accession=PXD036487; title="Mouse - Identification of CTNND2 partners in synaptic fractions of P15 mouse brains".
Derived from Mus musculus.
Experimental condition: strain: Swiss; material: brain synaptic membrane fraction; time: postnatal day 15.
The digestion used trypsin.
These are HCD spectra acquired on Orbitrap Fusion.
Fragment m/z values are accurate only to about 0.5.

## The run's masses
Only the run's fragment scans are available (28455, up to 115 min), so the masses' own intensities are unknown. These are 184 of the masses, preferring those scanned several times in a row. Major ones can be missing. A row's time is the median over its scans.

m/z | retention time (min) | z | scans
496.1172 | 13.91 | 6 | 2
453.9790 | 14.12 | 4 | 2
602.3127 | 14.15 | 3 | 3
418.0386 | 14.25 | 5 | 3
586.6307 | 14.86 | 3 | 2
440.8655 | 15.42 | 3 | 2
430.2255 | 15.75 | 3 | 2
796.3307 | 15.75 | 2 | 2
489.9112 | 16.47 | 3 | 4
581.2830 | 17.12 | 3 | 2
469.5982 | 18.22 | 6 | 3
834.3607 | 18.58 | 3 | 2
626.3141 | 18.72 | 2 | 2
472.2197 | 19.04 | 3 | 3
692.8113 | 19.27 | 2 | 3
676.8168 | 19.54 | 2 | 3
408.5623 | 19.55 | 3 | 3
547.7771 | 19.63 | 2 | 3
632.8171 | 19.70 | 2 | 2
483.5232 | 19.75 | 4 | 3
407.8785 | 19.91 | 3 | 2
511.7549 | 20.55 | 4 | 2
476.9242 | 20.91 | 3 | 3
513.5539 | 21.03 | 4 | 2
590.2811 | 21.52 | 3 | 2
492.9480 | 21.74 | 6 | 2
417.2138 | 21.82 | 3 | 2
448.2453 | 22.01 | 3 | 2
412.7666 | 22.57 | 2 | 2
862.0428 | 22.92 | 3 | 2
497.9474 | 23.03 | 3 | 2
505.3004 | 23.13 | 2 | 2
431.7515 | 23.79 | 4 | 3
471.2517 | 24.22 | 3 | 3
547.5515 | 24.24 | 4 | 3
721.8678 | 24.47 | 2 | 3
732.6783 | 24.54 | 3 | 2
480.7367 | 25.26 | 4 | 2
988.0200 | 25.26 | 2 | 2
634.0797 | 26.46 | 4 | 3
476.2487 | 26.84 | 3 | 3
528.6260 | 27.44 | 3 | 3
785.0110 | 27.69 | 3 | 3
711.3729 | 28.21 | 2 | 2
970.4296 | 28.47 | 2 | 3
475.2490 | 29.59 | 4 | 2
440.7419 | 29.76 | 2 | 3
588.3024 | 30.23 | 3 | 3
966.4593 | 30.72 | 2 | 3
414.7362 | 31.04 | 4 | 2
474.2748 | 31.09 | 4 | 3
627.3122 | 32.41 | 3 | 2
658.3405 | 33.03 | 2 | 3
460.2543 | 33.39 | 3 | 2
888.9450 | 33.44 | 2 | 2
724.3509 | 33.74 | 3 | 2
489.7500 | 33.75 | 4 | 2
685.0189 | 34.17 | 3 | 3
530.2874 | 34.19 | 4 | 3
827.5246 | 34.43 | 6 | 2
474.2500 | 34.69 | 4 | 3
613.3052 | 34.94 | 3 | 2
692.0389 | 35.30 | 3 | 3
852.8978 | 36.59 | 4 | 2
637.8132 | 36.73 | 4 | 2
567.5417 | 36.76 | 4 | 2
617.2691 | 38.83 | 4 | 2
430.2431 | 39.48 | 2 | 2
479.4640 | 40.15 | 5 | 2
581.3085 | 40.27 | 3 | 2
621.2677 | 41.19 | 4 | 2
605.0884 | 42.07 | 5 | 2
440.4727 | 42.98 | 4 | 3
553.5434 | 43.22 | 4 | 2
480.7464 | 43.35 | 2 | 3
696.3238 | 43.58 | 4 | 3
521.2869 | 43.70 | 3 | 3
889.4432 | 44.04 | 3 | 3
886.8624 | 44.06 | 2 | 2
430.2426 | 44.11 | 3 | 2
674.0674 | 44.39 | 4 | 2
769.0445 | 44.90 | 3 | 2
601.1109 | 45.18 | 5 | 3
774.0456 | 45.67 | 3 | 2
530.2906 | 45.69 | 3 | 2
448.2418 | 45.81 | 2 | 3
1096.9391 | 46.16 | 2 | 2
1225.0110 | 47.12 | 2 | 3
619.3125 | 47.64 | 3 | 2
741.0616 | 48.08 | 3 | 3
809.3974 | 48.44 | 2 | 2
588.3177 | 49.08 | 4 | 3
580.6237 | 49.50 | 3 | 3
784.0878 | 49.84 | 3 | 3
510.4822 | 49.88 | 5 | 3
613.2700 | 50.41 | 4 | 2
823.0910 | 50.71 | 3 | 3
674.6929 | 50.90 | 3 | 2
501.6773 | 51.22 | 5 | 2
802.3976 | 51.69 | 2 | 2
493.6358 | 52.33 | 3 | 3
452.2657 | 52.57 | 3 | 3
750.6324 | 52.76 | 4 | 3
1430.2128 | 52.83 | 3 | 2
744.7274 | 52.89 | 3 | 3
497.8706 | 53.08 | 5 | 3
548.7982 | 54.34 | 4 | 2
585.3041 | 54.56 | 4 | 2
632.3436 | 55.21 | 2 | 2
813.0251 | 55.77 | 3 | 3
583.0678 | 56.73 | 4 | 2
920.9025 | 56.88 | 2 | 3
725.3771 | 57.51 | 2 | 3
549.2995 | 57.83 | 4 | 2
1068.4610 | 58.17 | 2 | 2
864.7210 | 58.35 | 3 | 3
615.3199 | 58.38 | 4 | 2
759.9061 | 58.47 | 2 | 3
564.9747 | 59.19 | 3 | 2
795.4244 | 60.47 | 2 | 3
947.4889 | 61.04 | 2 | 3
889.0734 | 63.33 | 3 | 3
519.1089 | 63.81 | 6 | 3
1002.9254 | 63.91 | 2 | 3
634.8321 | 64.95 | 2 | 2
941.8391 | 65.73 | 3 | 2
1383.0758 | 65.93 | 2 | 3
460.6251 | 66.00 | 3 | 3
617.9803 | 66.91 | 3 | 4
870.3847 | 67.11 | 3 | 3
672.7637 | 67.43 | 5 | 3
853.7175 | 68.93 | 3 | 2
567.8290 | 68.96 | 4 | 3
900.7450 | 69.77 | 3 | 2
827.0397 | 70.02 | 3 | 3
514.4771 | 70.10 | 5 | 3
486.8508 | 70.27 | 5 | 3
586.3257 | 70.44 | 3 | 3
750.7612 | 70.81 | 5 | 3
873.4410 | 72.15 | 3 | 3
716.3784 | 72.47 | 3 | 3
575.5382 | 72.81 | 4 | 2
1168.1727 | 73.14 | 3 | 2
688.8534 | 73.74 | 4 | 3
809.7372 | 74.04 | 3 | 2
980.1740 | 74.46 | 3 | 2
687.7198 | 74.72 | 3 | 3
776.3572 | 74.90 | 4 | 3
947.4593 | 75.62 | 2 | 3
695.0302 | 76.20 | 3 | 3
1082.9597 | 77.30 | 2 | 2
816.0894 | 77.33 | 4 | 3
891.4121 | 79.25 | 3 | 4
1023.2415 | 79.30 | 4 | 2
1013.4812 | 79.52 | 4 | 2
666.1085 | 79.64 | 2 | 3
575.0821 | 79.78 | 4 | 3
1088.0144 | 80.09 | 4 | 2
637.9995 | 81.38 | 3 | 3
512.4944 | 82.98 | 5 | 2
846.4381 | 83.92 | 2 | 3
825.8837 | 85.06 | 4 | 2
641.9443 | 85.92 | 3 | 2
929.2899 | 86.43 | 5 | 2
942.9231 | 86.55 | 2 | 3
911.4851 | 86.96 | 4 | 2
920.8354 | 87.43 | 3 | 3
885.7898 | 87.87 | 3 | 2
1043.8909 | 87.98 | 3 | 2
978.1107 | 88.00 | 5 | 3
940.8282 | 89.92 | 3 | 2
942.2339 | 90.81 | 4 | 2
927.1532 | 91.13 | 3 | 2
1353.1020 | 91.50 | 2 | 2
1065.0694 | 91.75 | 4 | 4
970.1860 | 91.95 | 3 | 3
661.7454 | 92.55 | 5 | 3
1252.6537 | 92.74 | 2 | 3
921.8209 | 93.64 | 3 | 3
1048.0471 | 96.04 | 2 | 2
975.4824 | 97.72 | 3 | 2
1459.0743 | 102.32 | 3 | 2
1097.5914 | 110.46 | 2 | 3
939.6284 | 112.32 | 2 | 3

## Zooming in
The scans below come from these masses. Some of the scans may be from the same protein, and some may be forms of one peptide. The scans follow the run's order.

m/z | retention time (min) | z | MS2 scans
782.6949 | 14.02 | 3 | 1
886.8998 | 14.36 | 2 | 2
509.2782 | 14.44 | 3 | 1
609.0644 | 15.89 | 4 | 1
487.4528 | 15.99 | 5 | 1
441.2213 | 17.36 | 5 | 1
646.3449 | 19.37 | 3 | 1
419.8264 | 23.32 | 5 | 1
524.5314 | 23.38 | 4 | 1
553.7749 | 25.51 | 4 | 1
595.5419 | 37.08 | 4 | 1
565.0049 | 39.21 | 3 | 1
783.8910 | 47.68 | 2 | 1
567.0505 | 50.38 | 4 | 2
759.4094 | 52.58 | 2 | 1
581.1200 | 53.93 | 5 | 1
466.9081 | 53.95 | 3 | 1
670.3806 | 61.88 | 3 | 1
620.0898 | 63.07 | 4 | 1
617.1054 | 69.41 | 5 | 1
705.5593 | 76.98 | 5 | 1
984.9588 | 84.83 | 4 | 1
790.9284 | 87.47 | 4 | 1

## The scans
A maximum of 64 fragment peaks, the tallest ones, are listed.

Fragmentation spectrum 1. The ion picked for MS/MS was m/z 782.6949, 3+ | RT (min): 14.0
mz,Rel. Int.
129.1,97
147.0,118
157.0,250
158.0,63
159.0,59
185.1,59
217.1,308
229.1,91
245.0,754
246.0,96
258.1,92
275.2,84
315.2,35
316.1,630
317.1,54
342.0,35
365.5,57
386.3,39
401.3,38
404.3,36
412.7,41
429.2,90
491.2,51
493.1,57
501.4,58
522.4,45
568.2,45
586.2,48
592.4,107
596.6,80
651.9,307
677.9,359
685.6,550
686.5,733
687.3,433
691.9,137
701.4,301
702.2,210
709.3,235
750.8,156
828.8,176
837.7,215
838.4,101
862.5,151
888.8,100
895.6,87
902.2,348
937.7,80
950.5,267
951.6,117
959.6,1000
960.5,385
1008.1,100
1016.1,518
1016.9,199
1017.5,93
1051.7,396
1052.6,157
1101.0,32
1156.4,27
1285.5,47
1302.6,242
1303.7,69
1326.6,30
Likeliest peptide: DEALDEENKPGGQQDKTSEQK
Certainty: secure
Source protein: Microtubule-associated protein 1A (Map1a, Q9QYR6)
Peak labels: {"y1": 147.0, "y2": 275.2, "y3": 404.3, "y4": 491.2, "y5": 592.4, "y12": 1302.6, "y12(2+)": 651.9, "y15(2+)": 837.7, "y16(2+)": 902.2, "y17(2+)": 959.6, "y18(2+)": 1016.1, "y18(3+)": 677.9, "y19(2+)": 1051.7, "y19(3+)": 701.4, "b2": 245.0, "b3": 316.1, "b4": 429.2, "y1-H2O": 129.1, "y2-NH3": 258.1, "y3-H2O": 386.3, "y12-NH3": 1285.5, "y17-H2O(2+)": 950.5, "a2": 217.1, "a4": 401.3, "y12 isotope": 1303.7}

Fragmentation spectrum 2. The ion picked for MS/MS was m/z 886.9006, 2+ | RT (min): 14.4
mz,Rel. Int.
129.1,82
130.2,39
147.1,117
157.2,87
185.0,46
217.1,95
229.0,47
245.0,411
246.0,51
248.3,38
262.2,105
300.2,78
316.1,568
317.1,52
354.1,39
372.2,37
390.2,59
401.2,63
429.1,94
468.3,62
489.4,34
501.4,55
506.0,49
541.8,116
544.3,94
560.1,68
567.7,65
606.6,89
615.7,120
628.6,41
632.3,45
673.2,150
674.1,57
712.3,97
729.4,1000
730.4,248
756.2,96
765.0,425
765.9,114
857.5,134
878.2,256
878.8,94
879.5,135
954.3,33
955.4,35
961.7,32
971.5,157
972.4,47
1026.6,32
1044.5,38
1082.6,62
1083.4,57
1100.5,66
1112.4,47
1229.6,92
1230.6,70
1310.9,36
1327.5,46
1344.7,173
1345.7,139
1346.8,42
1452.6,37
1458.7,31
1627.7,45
Relative to scan 1, this peptide measures about 573.28 Da lighter. Shared peaks include scan 1's b2, b3 and y1. Shifted by that mass, divided by the ion's charge: scan 1's y12 to 729.4 (y7 here), y16(2+) to 615.7 (y11(2+) here), y19(2+) to 765.0 (y14(2+) here).
Likeliest peptide: DEALDEENKPGGQQDK
Certainty: secure
Source protein: Microtubule-associated protein 1A (Map1a, Q9QYR6)
Peak labels: {"y1": 147.1, "y2": 262.2, "y3": 390.2, "y6": 632.3, "y7": 729.4, "y8": 857.5, "y9": 971.5, "y10": 1100.5, "y11": 1229.6, "y11(2+)": 615.7, "y12": 1344.7, "y14(2+)": 765.0, "b2": 245.0, "b3": 316.1, "b5": 544.3, "b9": 1044.5, "y1-H2O": 129.1, "y3-H2O": 372.2, "y4-NH3": 501.4, "y7-NH3": 712.3, "y10-H2O": 1082.6, "y10-H2O(2+)": 541.8, "y11-H2O(2+)": 606.6, "y12-NH3": 1327.5, "a2": 217.1, "a4": 401.2, "b4 or y8(2+)": 429.1, "b6 or y12(2+)": 673.2, "parent-H2O(2+)": 878.2, "parent-NH3(2+)": 878.8, "y7 isotope": 730.4, "y9 isotope": 972.4, "y11 isotope": 1230.6, "y12 isotope": 1345.7}

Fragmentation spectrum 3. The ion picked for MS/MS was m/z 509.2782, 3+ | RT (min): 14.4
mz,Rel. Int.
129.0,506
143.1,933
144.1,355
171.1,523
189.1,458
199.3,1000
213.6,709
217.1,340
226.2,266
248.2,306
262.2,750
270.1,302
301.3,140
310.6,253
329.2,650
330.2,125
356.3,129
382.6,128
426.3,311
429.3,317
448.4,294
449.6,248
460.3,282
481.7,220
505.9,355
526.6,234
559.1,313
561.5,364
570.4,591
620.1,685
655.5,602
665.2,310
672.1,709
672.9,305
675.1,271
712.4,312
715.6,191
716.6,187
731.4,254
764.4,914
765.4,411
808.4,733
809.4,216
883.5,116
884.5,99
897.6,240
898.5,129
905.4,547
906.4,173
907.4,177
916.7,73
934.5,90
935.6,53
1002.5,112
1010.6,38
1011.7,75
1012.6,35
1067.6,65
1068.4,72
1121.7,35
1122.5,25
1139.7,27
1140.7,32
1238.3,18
Likeliest peptide: DTAVELGKGPEPKGK
Certainty: secure
Source protein: Microtubule-associated protein 1A (Map1a, Q9QYR6)
Peak labels: {"y4": 429.3, "y7": 712.4, "y9": 897.6, "y10": 1010.6, "y10(2+)": 505.9, "y11": 1139.7, "y11(2+)": 570.4, "y12(2+)": 620.1, "b2": 217.1, "y1-H2O": 129.0, "y11-H2O": 1121.7, "b3-H2O": 270.1, "a2": 189.1, "y6 or y13(2+)": 655.5, "y9 isotope": 898.5}

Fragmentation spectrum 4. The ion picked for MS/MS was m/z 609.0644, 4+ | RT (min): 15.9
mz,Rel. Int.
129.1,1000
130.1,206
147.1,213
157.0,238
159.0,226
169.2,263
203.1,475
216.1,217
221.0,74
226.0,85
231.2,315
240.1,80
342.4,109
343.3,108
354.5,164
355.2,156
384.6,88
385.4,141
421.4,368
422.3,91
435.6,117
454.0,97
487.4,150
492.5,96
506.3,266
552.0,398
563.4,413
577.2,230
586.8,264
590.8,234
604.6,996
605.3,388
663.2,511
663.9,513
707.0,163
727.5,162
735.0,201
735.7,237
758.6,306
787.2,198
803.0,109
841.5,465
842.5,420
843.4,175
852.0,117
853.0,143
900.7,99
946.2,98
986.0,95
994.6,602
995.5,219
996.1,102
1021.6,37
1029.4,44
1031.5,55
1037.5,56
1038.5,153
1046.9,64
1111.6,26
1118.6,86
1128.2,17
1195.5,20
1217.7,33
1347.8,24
Likeliest peptide: TESKPSVTEKEVSSKEEQSPVK
Certainty: secure
Source protein: Microtubule-associated protein 1B (Map1b, P14873)
Peak labels: {"y1": 147.1, "y9": 1031.5, "y10": 1118.6, "y11": 1217.7, "y13(3+)": 492.5, "y15(2+)": 853.0, "y17(2+)": 946.2, "y18(2+)": 994.6, "b2": 231.2, "y1-H2O": 129.1, "a2": 203.1, "parent-H2O(4+)": 604.6}

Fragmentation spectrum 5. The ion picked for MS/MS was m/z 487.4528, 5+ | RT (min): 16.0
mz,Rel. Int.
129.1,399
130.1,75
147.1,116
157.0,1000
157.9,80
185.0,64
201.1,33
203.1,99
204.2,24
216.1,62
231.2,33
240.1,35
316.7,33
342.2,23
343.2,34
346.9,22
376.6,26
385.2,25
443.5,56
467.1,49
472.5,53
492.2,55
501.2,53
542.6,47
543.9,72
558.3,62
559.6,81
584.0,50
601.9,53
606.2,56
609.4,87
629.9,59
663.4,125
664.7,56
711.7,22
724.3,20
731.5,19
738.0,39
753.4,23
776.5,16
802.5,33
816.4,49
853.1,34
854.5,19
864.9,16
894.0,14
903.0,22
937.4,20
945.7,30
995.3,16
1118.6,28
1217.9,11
Same neutral mass as scan 4, in a different charge state and at about the same time. Shared peaks include scan 4's b2, y1, y10 and y15(2+).
Likeliest peptide: TESKPSVTEKEVSSKEEQSPVK
Certainty: secure
Source protein: Microtubule-associated protein 1B (Map1b, P14873)
Peak labels: {"y1": 147.1, "y3": 343.2, "y5": 558.3, "y7": 816.4, "y10": 1118.6, "y10(2+)": 559.6, "y11(2+)": 609.4, "y13(2+)": 738.0, "y15(2+)": 853.1, "y18(3+)": 663.4, "b2": 231.2, "y1-H2O": 129.1, "a2": 203.1}

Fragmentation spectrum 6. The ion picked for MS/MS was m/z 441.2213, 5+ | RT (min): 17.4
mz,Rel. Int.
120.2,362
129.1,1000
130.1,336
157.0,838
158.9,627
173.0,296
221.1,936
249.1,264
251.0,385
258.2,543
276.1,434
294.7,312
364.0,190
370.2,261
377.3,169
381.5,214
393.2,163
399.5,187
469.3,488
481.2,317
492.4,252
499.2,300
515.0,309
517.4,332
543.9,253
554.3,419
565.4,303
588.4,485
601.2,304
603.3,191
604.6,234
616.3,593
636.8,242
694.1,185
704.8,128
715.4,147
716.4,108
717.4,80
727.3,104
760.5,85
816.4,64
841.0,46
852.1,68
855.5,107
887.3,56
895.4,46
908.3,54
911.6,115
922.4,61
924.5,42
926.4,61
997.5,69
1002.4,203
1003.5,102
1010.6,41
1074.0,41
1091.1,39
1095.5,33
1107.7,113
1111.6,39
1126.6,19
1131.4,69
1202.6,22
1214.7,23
Likeliest peptide: TFVRGGVVNAAKDEHETDEK
Certainty: secure
Source protein: U2 snRNP-associated SURP motif-containing protein (U2surp, Q6NV83)
Peak labels: {"y2": 276.1, "y7": 887.3, "y8": 1002.4, "y11(2+)": 636.8, "y12(2+)": 694.1, "b2": 249.1, "b8": 816.4, "y1-H2O": 129.1, "y5-H2O": 603.3, "y16-H2O(2+)": 841.0, "a2": 221.1, "y4 or b10-H2O(2+)": 492.4, "y10(2+) or b12(2+)": 601.2, "imm F": 120.2, "y8 isotope": 1003.5}

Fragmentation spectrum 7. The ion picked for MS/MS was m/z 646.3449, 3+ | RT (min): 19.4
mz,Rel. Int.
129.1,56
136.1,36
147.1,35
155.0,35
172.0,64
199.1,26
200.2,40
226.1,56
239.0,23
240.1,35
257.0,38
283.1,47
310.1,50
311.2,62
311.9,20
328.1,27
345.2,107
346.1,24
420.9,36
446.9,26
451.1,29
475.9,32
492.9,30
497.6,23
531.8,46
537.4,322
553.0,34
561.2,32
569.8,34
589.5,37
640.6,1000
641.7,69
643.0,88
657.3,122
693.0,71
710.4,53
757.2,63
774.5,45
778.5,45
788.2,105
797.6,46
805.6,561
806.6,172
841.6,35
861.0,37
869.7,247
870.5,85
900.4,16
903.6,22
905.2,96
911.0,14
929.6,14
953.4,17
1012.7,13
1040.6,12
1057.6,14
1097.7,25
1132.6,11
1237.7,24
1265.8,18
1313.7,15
Likeliest peptide: QAGAPQATRQASISGPAPTK
Certainty: secure
Source protein: Synapsin-1 (Syn1, O88935)
Peak labels: {"y1": 147.1, "y3": 345.2, "y7": 657.3, "y13": 1313.7, "y14(2+)": 693.0, "y15(2+)": 757.2, "y16(2+)": 805.6, "y16(3+)": 537.4, "y18(2+)": 869.7, "y19(2+)": 905.2, "b2": 200.2, "b3-NH3": 240.1, "b4-H2O": 310.1, "b4-NH3": 311.2, "b17-H2O(2+)": 788.2, "a2": 172.0, "parent-H2O(3+)": 640.6}

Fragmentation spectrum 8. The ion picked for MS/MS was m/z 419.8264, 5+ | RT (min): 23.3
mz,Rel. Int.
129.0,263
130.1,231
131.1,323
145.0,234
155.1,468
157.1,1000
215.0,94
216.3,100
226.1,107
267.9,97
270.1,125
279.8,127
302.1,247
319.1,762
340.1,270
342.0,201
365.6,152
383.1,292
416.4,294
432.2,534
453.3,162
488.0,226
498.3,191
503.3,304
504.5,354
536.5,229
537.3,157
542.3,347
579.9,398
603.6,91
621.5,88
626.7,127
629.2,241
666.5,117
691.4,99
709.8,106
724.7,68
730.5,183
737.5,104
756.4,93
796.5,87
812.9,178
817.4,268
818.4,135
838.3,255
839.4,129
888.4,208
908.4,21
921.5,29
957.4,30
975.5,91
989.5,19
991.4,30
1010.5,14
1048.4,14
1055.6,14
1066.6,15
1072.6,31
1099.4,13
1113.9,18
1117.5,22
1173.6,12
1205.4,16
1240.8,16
Likeliest peptide: QASALIDRPAPHFERTASK
Certainty: secure
Source protein: Protein 4.1 (Epb41, P48193)
Peak labels: {"y6": 691.4, "y7": 838.3, "y8": 975.5, "y9": 1072.6, "y13(2+)": 756.4, "y14(2+)": 812.9, "y14(3+)": 542.3, "y15(3+)": 579.9, "b12(2+)": 629.2, "y8-H2O": 957.4, "b3-NH3": 270.1, "b4-H2O": 340.1, "b5-H2O": 453.3, "b10-H2O(2+)": 503.3, "parent-H2O(5+)": 416.4, "y7 isotope": 839.4}

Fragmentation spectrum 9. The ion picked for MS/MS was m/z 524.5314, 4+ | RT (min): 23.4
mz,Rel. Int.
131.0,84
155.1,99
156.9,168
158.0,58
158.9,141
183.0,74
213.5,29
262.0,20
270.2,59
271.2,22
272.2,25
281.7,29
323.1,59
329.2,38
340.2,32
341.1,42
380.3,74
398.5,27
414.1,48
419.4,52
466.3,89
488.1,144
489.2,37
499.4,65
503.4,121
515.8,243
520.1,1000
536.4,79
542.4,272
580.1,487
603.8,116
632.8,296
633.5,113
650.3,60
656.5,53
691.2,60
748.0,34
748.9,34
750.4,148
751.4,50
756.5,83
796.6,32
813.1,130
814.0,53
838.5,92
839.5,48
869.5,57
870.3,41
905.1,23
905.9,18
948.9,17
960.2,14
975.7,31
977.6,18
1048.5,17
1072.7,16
The same neutral mass as scan 8, at another charge and at about the same time. Recurring here: scan 8's y6, y7, y9, y13(2+), y14(2+), y14(3+) and y15(3+).
Likeliest peptide: QASALIDRPAPHFERTASK
Certainty: secure
Source protein: Protein 4.1 (Epb41, P48193)
Peak labels: {"y5(2+)": 281.7, "y6": 691.2, "y7": 838.5, "y8(2+)": 488.1, "y9": 1072.7, "y12(3+)": 466.3, "y13(2+)": 756.5, "y14(2+)": 813.1, "y14(3+)": 542.4, "y15(2+)": 869.5, "y15(3+)": 580.1, "y16(2+)": 905.1, "y16(3+)": 603.8, "y17(3+)": 632.8, "b2-NH3": 183.0, "b3-NH3": 270.2, "b4-H2O": 340.2, "b4-NH3": 341.1, "b10-H2O(2+)": 503.4, "parent-H2O(4+)": 520.1, "y7 isotope": 839.5}

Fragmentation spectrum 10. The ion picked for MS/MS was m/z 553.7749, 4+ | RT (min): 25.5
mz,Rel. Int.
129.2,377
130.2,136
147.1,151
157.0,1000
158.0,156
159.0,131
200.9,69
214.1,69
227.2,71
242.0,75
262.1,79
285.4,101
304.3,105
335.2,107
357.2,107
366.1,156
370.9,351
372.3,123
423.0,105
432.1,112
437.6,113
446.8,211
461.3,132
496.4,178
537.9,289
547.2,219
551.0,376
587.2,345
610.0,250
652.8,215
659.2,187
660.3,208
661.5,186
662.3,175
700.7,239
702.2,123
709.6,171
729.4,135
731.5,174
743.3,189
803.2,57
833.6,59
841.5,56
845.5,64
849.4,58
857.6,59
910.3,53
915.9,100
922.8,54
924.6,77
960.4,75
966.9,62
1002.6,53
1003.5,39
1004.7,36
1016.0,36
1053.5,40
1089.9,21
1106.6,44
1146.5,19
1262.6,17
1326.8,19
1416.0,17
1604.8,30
Likeliest peptide: KTSDVETM[Oxidation]SSQSALALDERK
Certainty: secure
Source protein: Microtubule-associated protein 1B (Map1b, P14873)
Peak labels: {"y1": 147.1, "y4": 547.2, "y6": 731.5, "y6(2+)": 366.1, "y7(2+)": 423.0, "y9": 1002.6, "y12(2+)": 652.8, "y15(2+)": 841.5, "b16(2+)": 833.6, "y1-H2O": 129.2, "b7-H2O": 743.3, "b4 or y3": 432.1, "b6 or y5": 660.3, "y9 isotope": 1003.5}

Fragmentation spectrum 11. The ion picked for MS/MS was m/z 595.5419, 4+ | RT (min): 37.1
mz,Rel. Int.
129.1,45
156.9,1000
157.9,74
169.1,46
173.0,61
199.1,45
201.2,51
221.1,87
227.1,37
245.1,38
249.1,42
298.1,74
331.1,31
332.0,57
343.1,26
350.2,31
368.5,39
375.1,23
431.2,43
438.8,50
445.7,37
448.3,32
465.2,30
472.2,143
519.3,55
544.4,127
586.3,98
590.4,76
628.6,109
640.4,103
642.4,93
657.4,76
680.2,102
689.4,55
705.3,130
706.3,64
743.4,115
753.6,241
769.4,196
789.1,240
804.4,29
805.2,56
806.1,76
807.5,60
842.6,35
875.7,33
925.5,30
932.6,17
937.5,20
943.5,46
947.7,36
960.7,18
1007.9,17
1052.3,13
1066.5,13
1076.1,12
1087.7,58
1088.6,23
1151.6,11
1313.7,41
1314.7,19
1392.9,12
Likeliest peptide: RGEEPAEPAEPEPTEAWKVEK
Certainty: secure
Source protein: Protein 4.1 (Epb41, P48193)
Peak labels: {"y3": 375.1, "y5": 689.4, "y9": 1087.7, "y9(2+)": 544.4, "y11": 1313.7, "y11(2+)": 657.4, "y11(3+)": 438.8, "y14(2+)": 806.1, "b3": 343.1, "b4": 472.2, "b6": 640.4, "b7": 769.4, "b9": 937.5, "b10": 1066.5, "y6-NH3": 743.4, "y9 isotope": 1088.6, "y11 isotope": 1314.7}

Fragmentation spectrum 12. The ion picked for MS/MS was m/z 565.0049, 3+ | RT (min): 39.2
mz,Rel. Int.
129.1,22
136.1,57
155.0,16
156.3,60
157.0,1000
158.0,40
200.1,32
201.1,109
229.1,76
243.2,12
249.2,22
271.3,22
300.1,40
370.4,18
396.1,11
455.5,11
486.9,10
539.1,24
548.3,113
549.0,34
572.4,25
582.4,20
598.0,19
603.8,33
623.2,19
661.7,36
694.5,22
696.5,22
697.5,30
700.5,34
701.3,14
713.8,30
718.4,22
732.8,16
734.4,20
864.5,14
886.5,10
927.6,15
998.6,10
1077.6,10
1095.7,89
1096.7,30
Likeliest peptide: DLAAGAVPANLKPSKIK
Certainty: secure
Source protein: Microtubule-associated protein 1A (Map1a, Q9QYR6)
Peak labels: {"y5": 572.4, "y6": 700.5, "y8": 927.6, "y9": 998.6, "y10": 1095.7, "y10(2+)": 548.3, "y13(2+)": 661.7, "y14(2+)": 697.5, "b2": 229.1, "b3": 300.1, "y1-H2O": 129.1, "a2": 201.1, "y6 isotope": 701.3, "y10 isotope": 1096.7}

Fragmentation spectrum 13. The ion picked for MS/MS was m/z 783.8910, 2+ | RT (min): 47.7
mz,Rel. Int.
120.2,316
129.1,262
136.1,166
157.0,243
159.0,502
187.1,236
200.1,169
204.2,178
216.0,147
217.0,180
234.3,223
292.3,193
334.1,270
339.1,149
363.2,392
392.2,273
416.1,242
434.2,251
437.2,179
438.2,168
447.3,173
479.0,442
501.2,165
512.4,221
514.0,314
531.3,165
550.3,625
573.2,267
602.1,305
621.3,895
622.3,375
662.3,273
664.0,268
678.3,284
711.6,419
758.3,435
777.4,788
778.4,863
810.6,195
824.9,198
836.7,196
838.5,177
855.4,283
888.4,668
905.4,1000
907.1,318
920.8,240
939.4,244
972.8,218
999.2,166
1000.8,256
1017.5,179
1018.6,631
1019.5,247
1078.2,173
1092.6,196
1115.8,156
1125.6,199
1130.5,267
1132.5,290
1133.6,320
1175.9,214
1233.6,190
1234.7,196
Likeliest peptide: GEFTNLQGVAASTSGK
Certainty: secure
Source protein: Tripartite motif-containing protein 2 (Trim2, Q9ESN6)
Peak labels: {"y2": 204.2, "y4": 392.2, "y6": 550.3, "y7": 621.3, "y9": 777.4, "y10": 905.4, "y11": 1018.6, "y12": 1132.5, "y13": 1233.6, "b2": 187.1, "b3": 334.1, "b6": 662.3, "b10": 1017.5, "y1-H2O": 129.1, "y10-NH3": 888.4, "b5-H2O": 531.3, "a2": 159.0, "imm F": 120.2, "y7 isotope": 622.3, "y11 isotope": 1019.5}

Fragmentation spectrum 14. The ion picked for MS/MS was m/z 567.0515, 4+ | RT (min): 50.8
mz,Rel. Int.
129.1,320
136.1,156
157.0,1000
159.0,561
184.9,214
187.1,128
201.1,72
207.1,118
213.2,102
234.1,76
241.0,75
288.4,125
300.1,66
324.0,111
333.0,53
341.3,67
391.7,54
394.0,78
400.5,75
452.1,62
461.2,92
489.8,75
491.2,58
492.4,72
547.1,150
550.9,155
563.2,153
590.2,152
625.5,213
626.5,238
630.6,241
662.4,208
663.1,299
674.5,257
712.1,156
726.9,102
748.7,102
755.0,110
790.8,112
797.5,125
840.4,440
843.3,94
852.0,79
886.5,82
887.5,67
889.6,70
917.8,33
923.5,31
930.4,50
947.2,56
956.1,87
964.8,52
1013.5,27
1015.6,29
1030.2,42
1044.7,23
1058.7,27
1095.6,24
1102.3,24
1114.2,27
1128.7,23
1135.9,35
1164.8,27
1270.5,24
Likeliest peptide: STGELVVQWHLKPVEQEAKS
Certainty: probable
Source protein: Large ribosomal subunit protein uL30m (Mrpl30, Q9D7N6)
Peak labels: {"y2": 234.1, "y9": 1015.6, "y10": 1128.7, "y13(2+)": 790.8, "y14(2+)": 840.4, "y15(2+)": 889.6, "y18-H2O(2+)": 1030.2, "b8-NH3": 797.5, "y12(2+) or y19(3+)": 726.9, "imm W": 159.0}

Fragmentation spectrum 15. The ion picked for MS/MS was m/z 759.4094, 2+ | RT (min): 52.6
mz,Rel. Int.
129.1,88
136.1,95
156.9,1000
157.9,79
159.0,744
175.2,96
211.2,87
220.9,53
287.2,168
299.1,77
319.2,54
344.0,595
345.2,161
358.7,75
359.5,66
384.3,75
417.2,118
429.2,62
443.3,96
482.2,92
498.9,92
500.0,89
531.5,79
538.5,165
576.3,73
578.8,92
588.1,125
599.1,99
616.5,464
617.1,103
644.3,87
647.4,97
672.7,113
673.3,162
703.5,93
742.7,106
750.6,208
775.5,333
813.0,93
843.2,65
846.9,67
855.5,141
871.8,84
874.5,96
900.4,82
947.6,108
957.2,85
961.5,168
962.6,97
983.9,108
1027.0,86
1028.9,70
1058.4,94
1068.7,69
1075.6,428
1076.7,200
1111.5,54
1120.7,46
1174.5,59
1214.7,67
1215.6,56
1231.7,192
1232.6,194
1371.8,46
Likeliest peptide: [Acetyl]-MIGVNSVQSASKVR
Certainty: secure
Source protein: Pleckstrin and Sec7 domain containing 3 (Psd3, Q8C0E9)
Peak labels: {"y1": 175.2, "y6": 647.4, "y7": 775.5, "y8": 874.5, "y9": 961.5, "y10": 1075.6, "y10(2+)": 538.5, "y11": 1174.5, "y11(2+)": 588.1, "y12": 1231.7, "y12(2+)": 616.5, "b2": 287.2, "b3": 344.0, "b4": 443.3, "b6": 644.3, "y3-H2O": 384.3, "y12-NH3": 1214.7, "parent-H2O(2+)": 750.6, "y9 isotope": 962.6, "y10 isotope": 1076.7, "y12-NH3 isotope": 1215.6}

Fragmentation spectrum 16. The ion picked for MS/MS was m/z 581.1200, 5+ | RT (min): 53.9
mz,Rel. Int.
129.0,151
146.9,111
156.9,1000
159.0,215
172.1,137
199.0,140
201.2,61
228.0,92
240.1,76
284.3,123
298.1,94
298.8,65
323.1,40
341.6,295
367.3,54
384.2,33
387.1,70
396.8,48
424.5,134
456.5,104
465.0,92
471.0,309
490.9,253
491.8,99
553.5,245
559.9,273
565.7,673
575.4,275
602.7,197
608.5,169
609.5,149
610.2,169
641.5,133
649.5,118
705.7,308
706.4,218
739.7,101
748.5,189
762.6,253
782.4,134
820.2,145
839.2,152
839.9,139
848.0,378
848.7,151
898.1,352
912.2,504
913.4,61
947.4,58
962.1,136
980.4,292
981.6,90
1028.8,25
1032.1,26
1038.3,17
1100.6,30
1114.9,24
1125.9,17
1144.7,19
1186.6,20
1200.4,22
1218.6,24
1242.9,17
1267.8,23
Likeliest peptide: RLSTHSPFRTLNINGQVPTGDGPPLVK
Certainty: secure
Source protein: Protein 4.1 (Epb41, P48193)
Peak labels: {"y1": 146.9, "y4": 456.5, "y5": 553.5, "y6": 610.2, "y8": 782.4, "y10": 980.4, "y10(2+)": 490.9, "b5(2+)": 298.1, "b6(2+)": 341.6, "b12(2+)": 705.7, "b13(2+)": 762.6, "b15(2+)": 848.0, "b15(3+)": 565.7, "b16(2+)": 912.2, "b16(3+)": 608.5, "b17(3+)": 641.5, "b24(3+)": 848.7, "y2-H2O": 228.0, "b15-H2O(2+)": 839.2, "a1 or y1-H2O": 129.0, "y10 isotope": 981.6}

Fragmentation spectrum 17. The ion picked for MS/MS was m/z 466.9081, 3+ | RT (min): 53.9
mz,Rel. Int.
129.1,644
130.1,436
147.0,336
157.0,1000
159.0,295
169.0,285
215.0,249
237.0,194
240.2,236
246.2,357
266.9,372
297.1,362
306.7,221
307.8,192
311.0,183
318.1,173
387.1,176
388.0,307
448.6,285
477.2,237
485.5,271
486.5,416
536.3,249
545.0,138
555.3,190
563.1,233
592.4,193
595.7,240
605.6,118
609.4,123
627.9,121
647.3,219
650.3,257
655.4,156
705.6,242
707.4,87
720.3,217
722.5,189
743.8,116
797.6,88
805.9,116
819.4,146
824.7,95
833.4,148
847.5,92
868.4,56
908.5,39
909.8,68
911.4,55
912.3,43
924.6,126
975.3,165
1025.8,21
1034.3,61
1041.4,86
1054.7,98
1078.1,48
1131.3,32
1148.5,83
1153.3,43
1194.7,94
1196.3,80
Likeliest peptide: VDLTHLESEVEK
Certainty: secure
Source protein: Cyclin-L2 (Ccnl2, Q9JJA7)
Peak labels: {"y1": 147.0, "y6": 720.3, "y7": 833.4, "y8(2+)": 485.5, "y9(2+)": 536.3, "y11(2+)": 650.3, "b2": 215.0, "b8(2+)": 448.6, "y1-H2O": 129.1}

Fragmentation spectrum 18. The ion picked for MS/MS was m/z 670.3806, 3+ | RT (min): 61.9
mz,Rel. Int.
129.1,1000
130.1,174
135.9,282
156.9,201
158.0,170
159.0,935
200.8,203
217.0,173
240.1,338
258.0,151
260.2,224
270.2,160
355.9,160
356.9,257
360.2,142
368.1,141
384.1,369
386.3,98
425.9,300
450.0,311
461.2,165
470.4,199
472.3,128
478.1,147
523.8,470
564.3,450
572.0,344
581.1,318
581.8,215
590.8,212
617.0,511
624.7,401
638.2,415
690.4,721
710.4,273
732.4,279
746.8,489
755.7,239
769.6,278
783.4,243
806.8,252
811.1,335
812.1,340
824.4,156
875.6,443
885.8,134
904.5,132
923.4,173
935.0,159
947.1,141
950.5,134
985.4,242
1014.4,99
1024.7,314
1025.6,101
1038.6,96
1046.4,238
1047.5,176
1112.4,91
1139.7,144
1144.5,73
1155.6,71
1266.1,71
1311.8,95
Likeliest peptide: RISINQALQHAFIQEKI
Certainty: secure
Source protein: Serine/threonine-protein kinase PRP4 homolog (Prp4k, Q61136)
Peak labels: {"y2": 260.2, "y8": 985.4, "b2": 270.2, "b2(2+)": 135.9, "b4": 470.4, "b6(2+)": 356.9, "b7": 783.4, "b9": 1024.7, "b10(2+)": 581.8, "b11(2+)": 617.0, "b12(2+)": 690.4, "b13(2+)": 746.8, "b14(2+)": 811.1, "b15(2+)": 875.6, "b10-NH3": 1144.5, "a1": 129.1, "b9 isotope": 1025.6}

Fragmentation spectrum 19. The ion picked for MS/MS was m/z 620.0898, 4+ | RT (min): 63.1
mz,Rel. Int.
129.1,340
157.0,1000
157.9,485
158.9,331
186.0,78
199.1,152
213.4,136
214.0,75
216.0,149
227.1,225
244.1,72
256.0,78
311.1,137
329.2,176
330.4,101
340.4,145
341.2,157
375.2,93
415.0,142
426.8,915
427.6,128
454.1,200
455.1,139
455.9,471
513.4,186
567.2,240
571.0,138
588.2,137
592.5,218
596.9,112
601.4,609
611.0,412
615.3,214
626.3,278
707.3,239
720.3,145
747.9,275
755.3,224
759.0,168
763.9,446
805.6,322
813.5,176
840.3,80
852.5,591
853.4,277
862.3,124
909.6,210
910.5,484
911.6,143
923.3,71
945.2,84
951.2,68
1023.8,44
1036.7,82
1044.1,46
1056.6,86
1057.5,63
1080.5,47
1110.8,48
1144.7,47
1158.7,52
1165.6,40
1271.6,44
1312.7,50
Likeliest peptide: AAAEKFKVPSEPSALVPELSPGPR
Certainty: probable
Source protein: NAC-alpha domain-containing protein 1 (Nacad, Q5SWP3)
Peak labels: {"y3": 329.2, "y5": 513.4, "y6": 626.3, "y8": 852.5, "y8(2+)": 426.8, "b3": 214.0, "b11": 1158.7, "b14(2+)": 707.3, "b15(2+)": 763.9, "b16(2+)": 813.5, "b17(2+)": 862.3, "y3-H2O": 311.1, "b6-NH3": 601.4, "a3": 186.0, "y8 isotope": 853.4}

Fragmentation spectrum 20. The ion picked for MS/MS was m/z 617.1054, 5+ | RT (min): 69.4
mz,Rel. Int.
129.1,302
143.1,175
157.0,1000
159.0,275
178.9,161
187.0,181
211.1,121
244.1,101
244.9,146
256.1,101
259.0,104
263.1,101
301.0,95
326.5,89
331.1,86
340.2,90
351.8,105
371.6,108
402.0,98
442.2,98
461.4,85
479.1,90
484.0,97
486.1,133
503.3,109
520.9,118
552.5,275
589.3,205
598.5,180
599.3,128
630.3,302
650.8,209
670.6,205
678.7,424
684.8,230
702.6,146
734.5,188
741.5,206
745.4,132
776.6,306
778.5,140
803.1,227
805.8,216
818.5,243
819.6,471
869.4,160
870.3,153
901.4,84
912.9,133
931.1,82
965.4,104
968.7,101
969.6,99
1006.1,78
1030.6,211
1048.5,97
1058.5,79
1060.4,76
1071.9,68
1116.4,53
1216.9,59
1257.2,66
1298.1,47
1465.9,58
Likeliest peptide: KNPFEESSEPWDSSMNLFSKPIEVRK
Certainty: probable
Source protein: Rab11 family-interacting protein 2 (Rab11fip2, G3XA57)
Peak labels: {"y6": 741.5, "y6(2+)": 371.6, "y7": 869.4, "y8(2+)": 479.1, "y9(2+)": 552.5, "y10": 1216.9, "y14(2+)": 818.5, "y17(3+)": 678.7, "y22(2+)": 1298.1, "b3": 340.2, "b4(2+)": 244.1, "b6": 745.4, "b9": 1048.5, "y1-H2O": 129.1, "b8-H2O": 901.4, "b9-H2O": 1030.6, "imm W": 159.0}

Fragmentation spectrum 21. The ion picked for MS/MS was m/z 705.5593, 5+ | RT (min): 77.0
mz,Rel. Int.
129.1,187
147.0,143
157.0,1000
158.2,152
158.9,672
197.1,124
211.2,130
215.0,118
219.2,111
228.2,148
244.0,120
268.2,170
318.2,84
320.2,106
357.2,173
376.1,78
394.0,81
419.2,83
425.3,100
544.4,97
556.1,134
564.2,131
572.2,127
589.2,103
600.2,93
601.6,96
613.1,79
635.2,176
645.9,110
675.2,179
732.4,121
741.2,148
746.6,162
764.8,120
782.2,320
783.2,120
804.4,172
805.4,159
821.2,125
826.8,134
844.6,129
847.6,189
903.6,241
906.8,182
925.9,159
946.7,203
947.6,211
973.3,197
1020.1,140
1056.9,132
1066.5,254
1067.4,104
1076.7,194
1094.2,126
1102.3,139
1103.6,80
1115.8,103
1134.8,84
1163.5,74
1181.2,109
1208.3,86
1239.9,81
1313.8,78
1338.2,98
Likeliest peptide: LNELADQDFPLHPRENDQLDFIVETEGLKK
Certainty: probable
Source protein: Tripartite motif-containing protein 2 (Trim2, Q9ESN6)
Peak labels: {"y1": 147.0, "y7": 804.4, "y8": 903.6, "y10": 1163.5, "y19(2+)": 1134.8, "y21(2+)": 1239.9, "b2": 228.2, "b3": 357.2, "b20(2+)": 1181.2, "y1-H2O": 129.1}

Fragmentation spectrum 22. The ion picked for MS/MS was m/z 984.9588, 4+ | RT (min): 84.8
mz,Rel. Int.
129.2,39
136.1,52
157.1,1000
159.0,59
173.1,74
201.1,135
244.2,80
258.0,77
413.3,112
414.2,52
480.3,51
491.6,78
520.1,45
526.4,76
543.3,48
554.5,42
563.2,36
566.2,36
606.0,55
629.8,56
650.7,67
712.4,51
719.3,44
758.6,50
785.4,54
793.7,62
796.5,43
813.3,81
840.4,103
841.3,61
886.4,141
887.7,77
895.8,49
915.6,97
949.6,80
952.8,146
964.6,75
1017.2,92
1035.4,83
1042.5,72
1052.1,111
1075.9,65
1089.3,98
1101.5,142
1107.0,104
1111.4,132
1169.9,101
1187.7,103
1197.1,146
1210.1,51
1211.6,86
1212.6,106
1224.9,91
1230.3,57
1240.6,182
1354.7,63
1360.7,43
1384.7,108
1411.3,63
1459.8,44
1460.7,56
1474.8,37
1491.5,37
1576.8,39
Likeliest peptide: AELDNELMEGKVQSGMGLILQGYESGSEEEGEIHEK with an M+1 precursor
Certainty: uncertain
Next best: AELDNELMEGKVQSGMGLILQ[Deamidated]GYESGSEEEGEIHEK (outside chance)
Source protein: Serine/threonine-protein kinase PRP4 homolog (Prp4k, Q61136), if the peptide is right
Peak labels under the best match: {"y3": 413.3, "y4": 526.4, "y6": 712.4, "y13": 1459.8, "y15(2+)": 840.4, "y27(3+)": 964.6, "y32(3+)": 1169.9, "b2": 201.1, "b5": 543.3, "b7": 785.4, "y22-H2O(2+)": 1187.7, "b11-H2O": 1212.6, "b28-H2O(2+)": 1474.8, "a2": 173.1, "imm Y": 136.1}

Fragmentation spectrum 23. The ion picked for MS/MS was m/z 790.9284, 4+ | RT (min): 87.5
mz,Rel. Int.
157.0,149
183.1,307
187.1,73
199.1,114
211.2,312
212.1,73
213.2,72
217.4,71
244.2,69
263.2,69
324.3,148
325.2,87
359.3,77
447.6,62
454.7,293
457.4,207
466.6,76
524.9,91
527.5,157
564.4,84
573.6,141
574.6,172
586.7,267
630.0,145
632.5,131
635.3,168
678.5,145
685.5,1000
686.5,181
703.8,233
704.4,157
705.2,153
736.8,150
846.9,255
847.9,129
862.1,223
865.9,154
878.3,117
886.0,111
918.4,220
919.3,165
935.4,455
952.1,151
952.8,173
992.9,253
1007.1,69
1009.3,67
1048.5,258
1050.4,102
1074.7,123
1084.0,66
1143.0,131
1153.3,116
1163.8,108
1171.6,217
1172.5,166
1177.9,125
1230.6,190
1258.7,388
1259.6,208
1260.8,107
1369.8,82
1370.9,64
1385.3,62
Likeliest peptide: LTQDSRMESPIPILPLPTPDAETEKLIR
Certainty: probable
Source protein: Septin-5 (Septin5, Q9Z2Q6)
Peak labels: {"y9": 1074.7, "y10": 1171.6, "y10(2+)": 586.7, "y12": 1369.8, "y12(2+)": 685.5, "y15(2+)": 846.9, "y17(2+)": 952.1, "y17(3+)": 635.3, "b9": 1048.5, "b9(2+)": 524.9, "b10(2+)": 573.6, "b11": 1258.7, "b11(2+)": 630.0, "b12(2+)": 678.5, "a2": 187.1, "y22(2+) or a11": 1230.6, "y10 isotope": 1172.5, "b11 isotope": 1259.6, "y12 isotope": 1370.9}

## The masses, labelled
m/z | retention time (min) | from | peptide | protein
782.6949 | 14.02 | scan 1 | DEALDEENKPGGQQDKTSEQK | Map1a
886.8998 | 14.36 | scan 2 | DEALDEENKPGGQQDK | Map1a
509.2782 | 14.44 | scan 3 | DTAVELGKGPEPKGK | Map1a
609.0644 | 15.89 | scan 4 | TESKPSVTEKEVSSKEEQSPVK | Map1b
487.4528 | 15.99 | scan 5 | TESKPSVTEKEVSSKEEQSPVK | Map1b
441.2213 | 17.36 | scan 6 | TFVRGGVVNAAKDEHETDEK | U2surp
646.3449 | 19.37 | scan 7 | QAGAPQATRQASISGPAPTK | Syn1
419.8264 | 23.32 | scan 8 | QASALIDRPAPHFERTASK | Epb41
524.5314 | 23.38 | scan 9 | QASALIDRPAPHFERTASK | Epb41
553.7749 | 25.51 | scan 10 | KTSDVETM[Oxidation]SSQSALALDERK | Map1b
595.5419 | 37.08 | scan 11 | RGEEPAEPAEPEPTEAWKVEK | Epb41
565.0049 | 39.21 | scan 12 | DLAAGAVPANLKPSKIK | Map1a
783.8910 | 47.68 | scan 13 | GEFTNLQGVAASTSGK | Trim2
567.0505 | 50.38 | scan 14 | STGELVVQWHLKPVEQEAKS | Mrpl30
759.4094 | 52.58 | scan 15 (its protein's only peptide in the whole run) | [Acetyl]-MIGVNSVQSASKVR | Psd3 (rests on one peptide)
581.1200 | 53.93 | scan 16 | RLSTHSPFRTLNINGQVPTGDGPPLVK | Epb41
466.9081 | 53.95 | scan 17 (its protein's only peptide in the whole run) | VDLTHLESEVEK | Ccnl2 (rests on one peptide)
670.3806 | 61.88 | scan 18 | RISINQALQHAFIQEKI | Prp4k
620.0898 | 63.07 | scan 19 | AAAEKFKVPSEPSALVPELSPGPR | Nacad
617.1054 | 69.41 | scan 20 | KNPFEESSEPWDSSMNLFSKPIEVRK | Rab11fip2
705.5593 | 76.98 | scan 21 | LNELADQDFPLHPRENDQLDFIVETEGLKK | Trim2
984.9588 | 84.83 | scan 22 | AELDNELMEGKVQSGMGLILQGYESGSEEEGEIHEK with an M+1 precursor (uncertain) | Prp4k, if the peptide is right
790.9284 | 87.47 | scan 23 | LTQDSRMESPIPILPLPTPDAETEKLIR | Septin5

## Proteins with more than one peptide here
- Scans 1, 2, 3 and 12: 4 peptides of Microtubule-associated protein 1A (Map1a, Q9QYR6). These scans cover residues 298-314, 1376-1396 and 1404-1418 of its 2776 residues.
- Scans 4, 5 and 10: 2 peptides of Microtubule-associated protein 1B (Map1b, P14873). These scans cover residues 596-617 and 1472-1491 of its 2464 residues.
- Scans 8, 9, 11 and 16: 3 peptides of Protein 4.1 (Epb41, P48193). These scans cover residues 520-538, 592-612 and 701-727 of its 858 residues.
- Scans 13 and 21: 2 peptides of Tripartite motif-containing protein 2 (Trim2, Q9ESN6). These scans cover residues 281-310 and 484-499 of its 744 residues.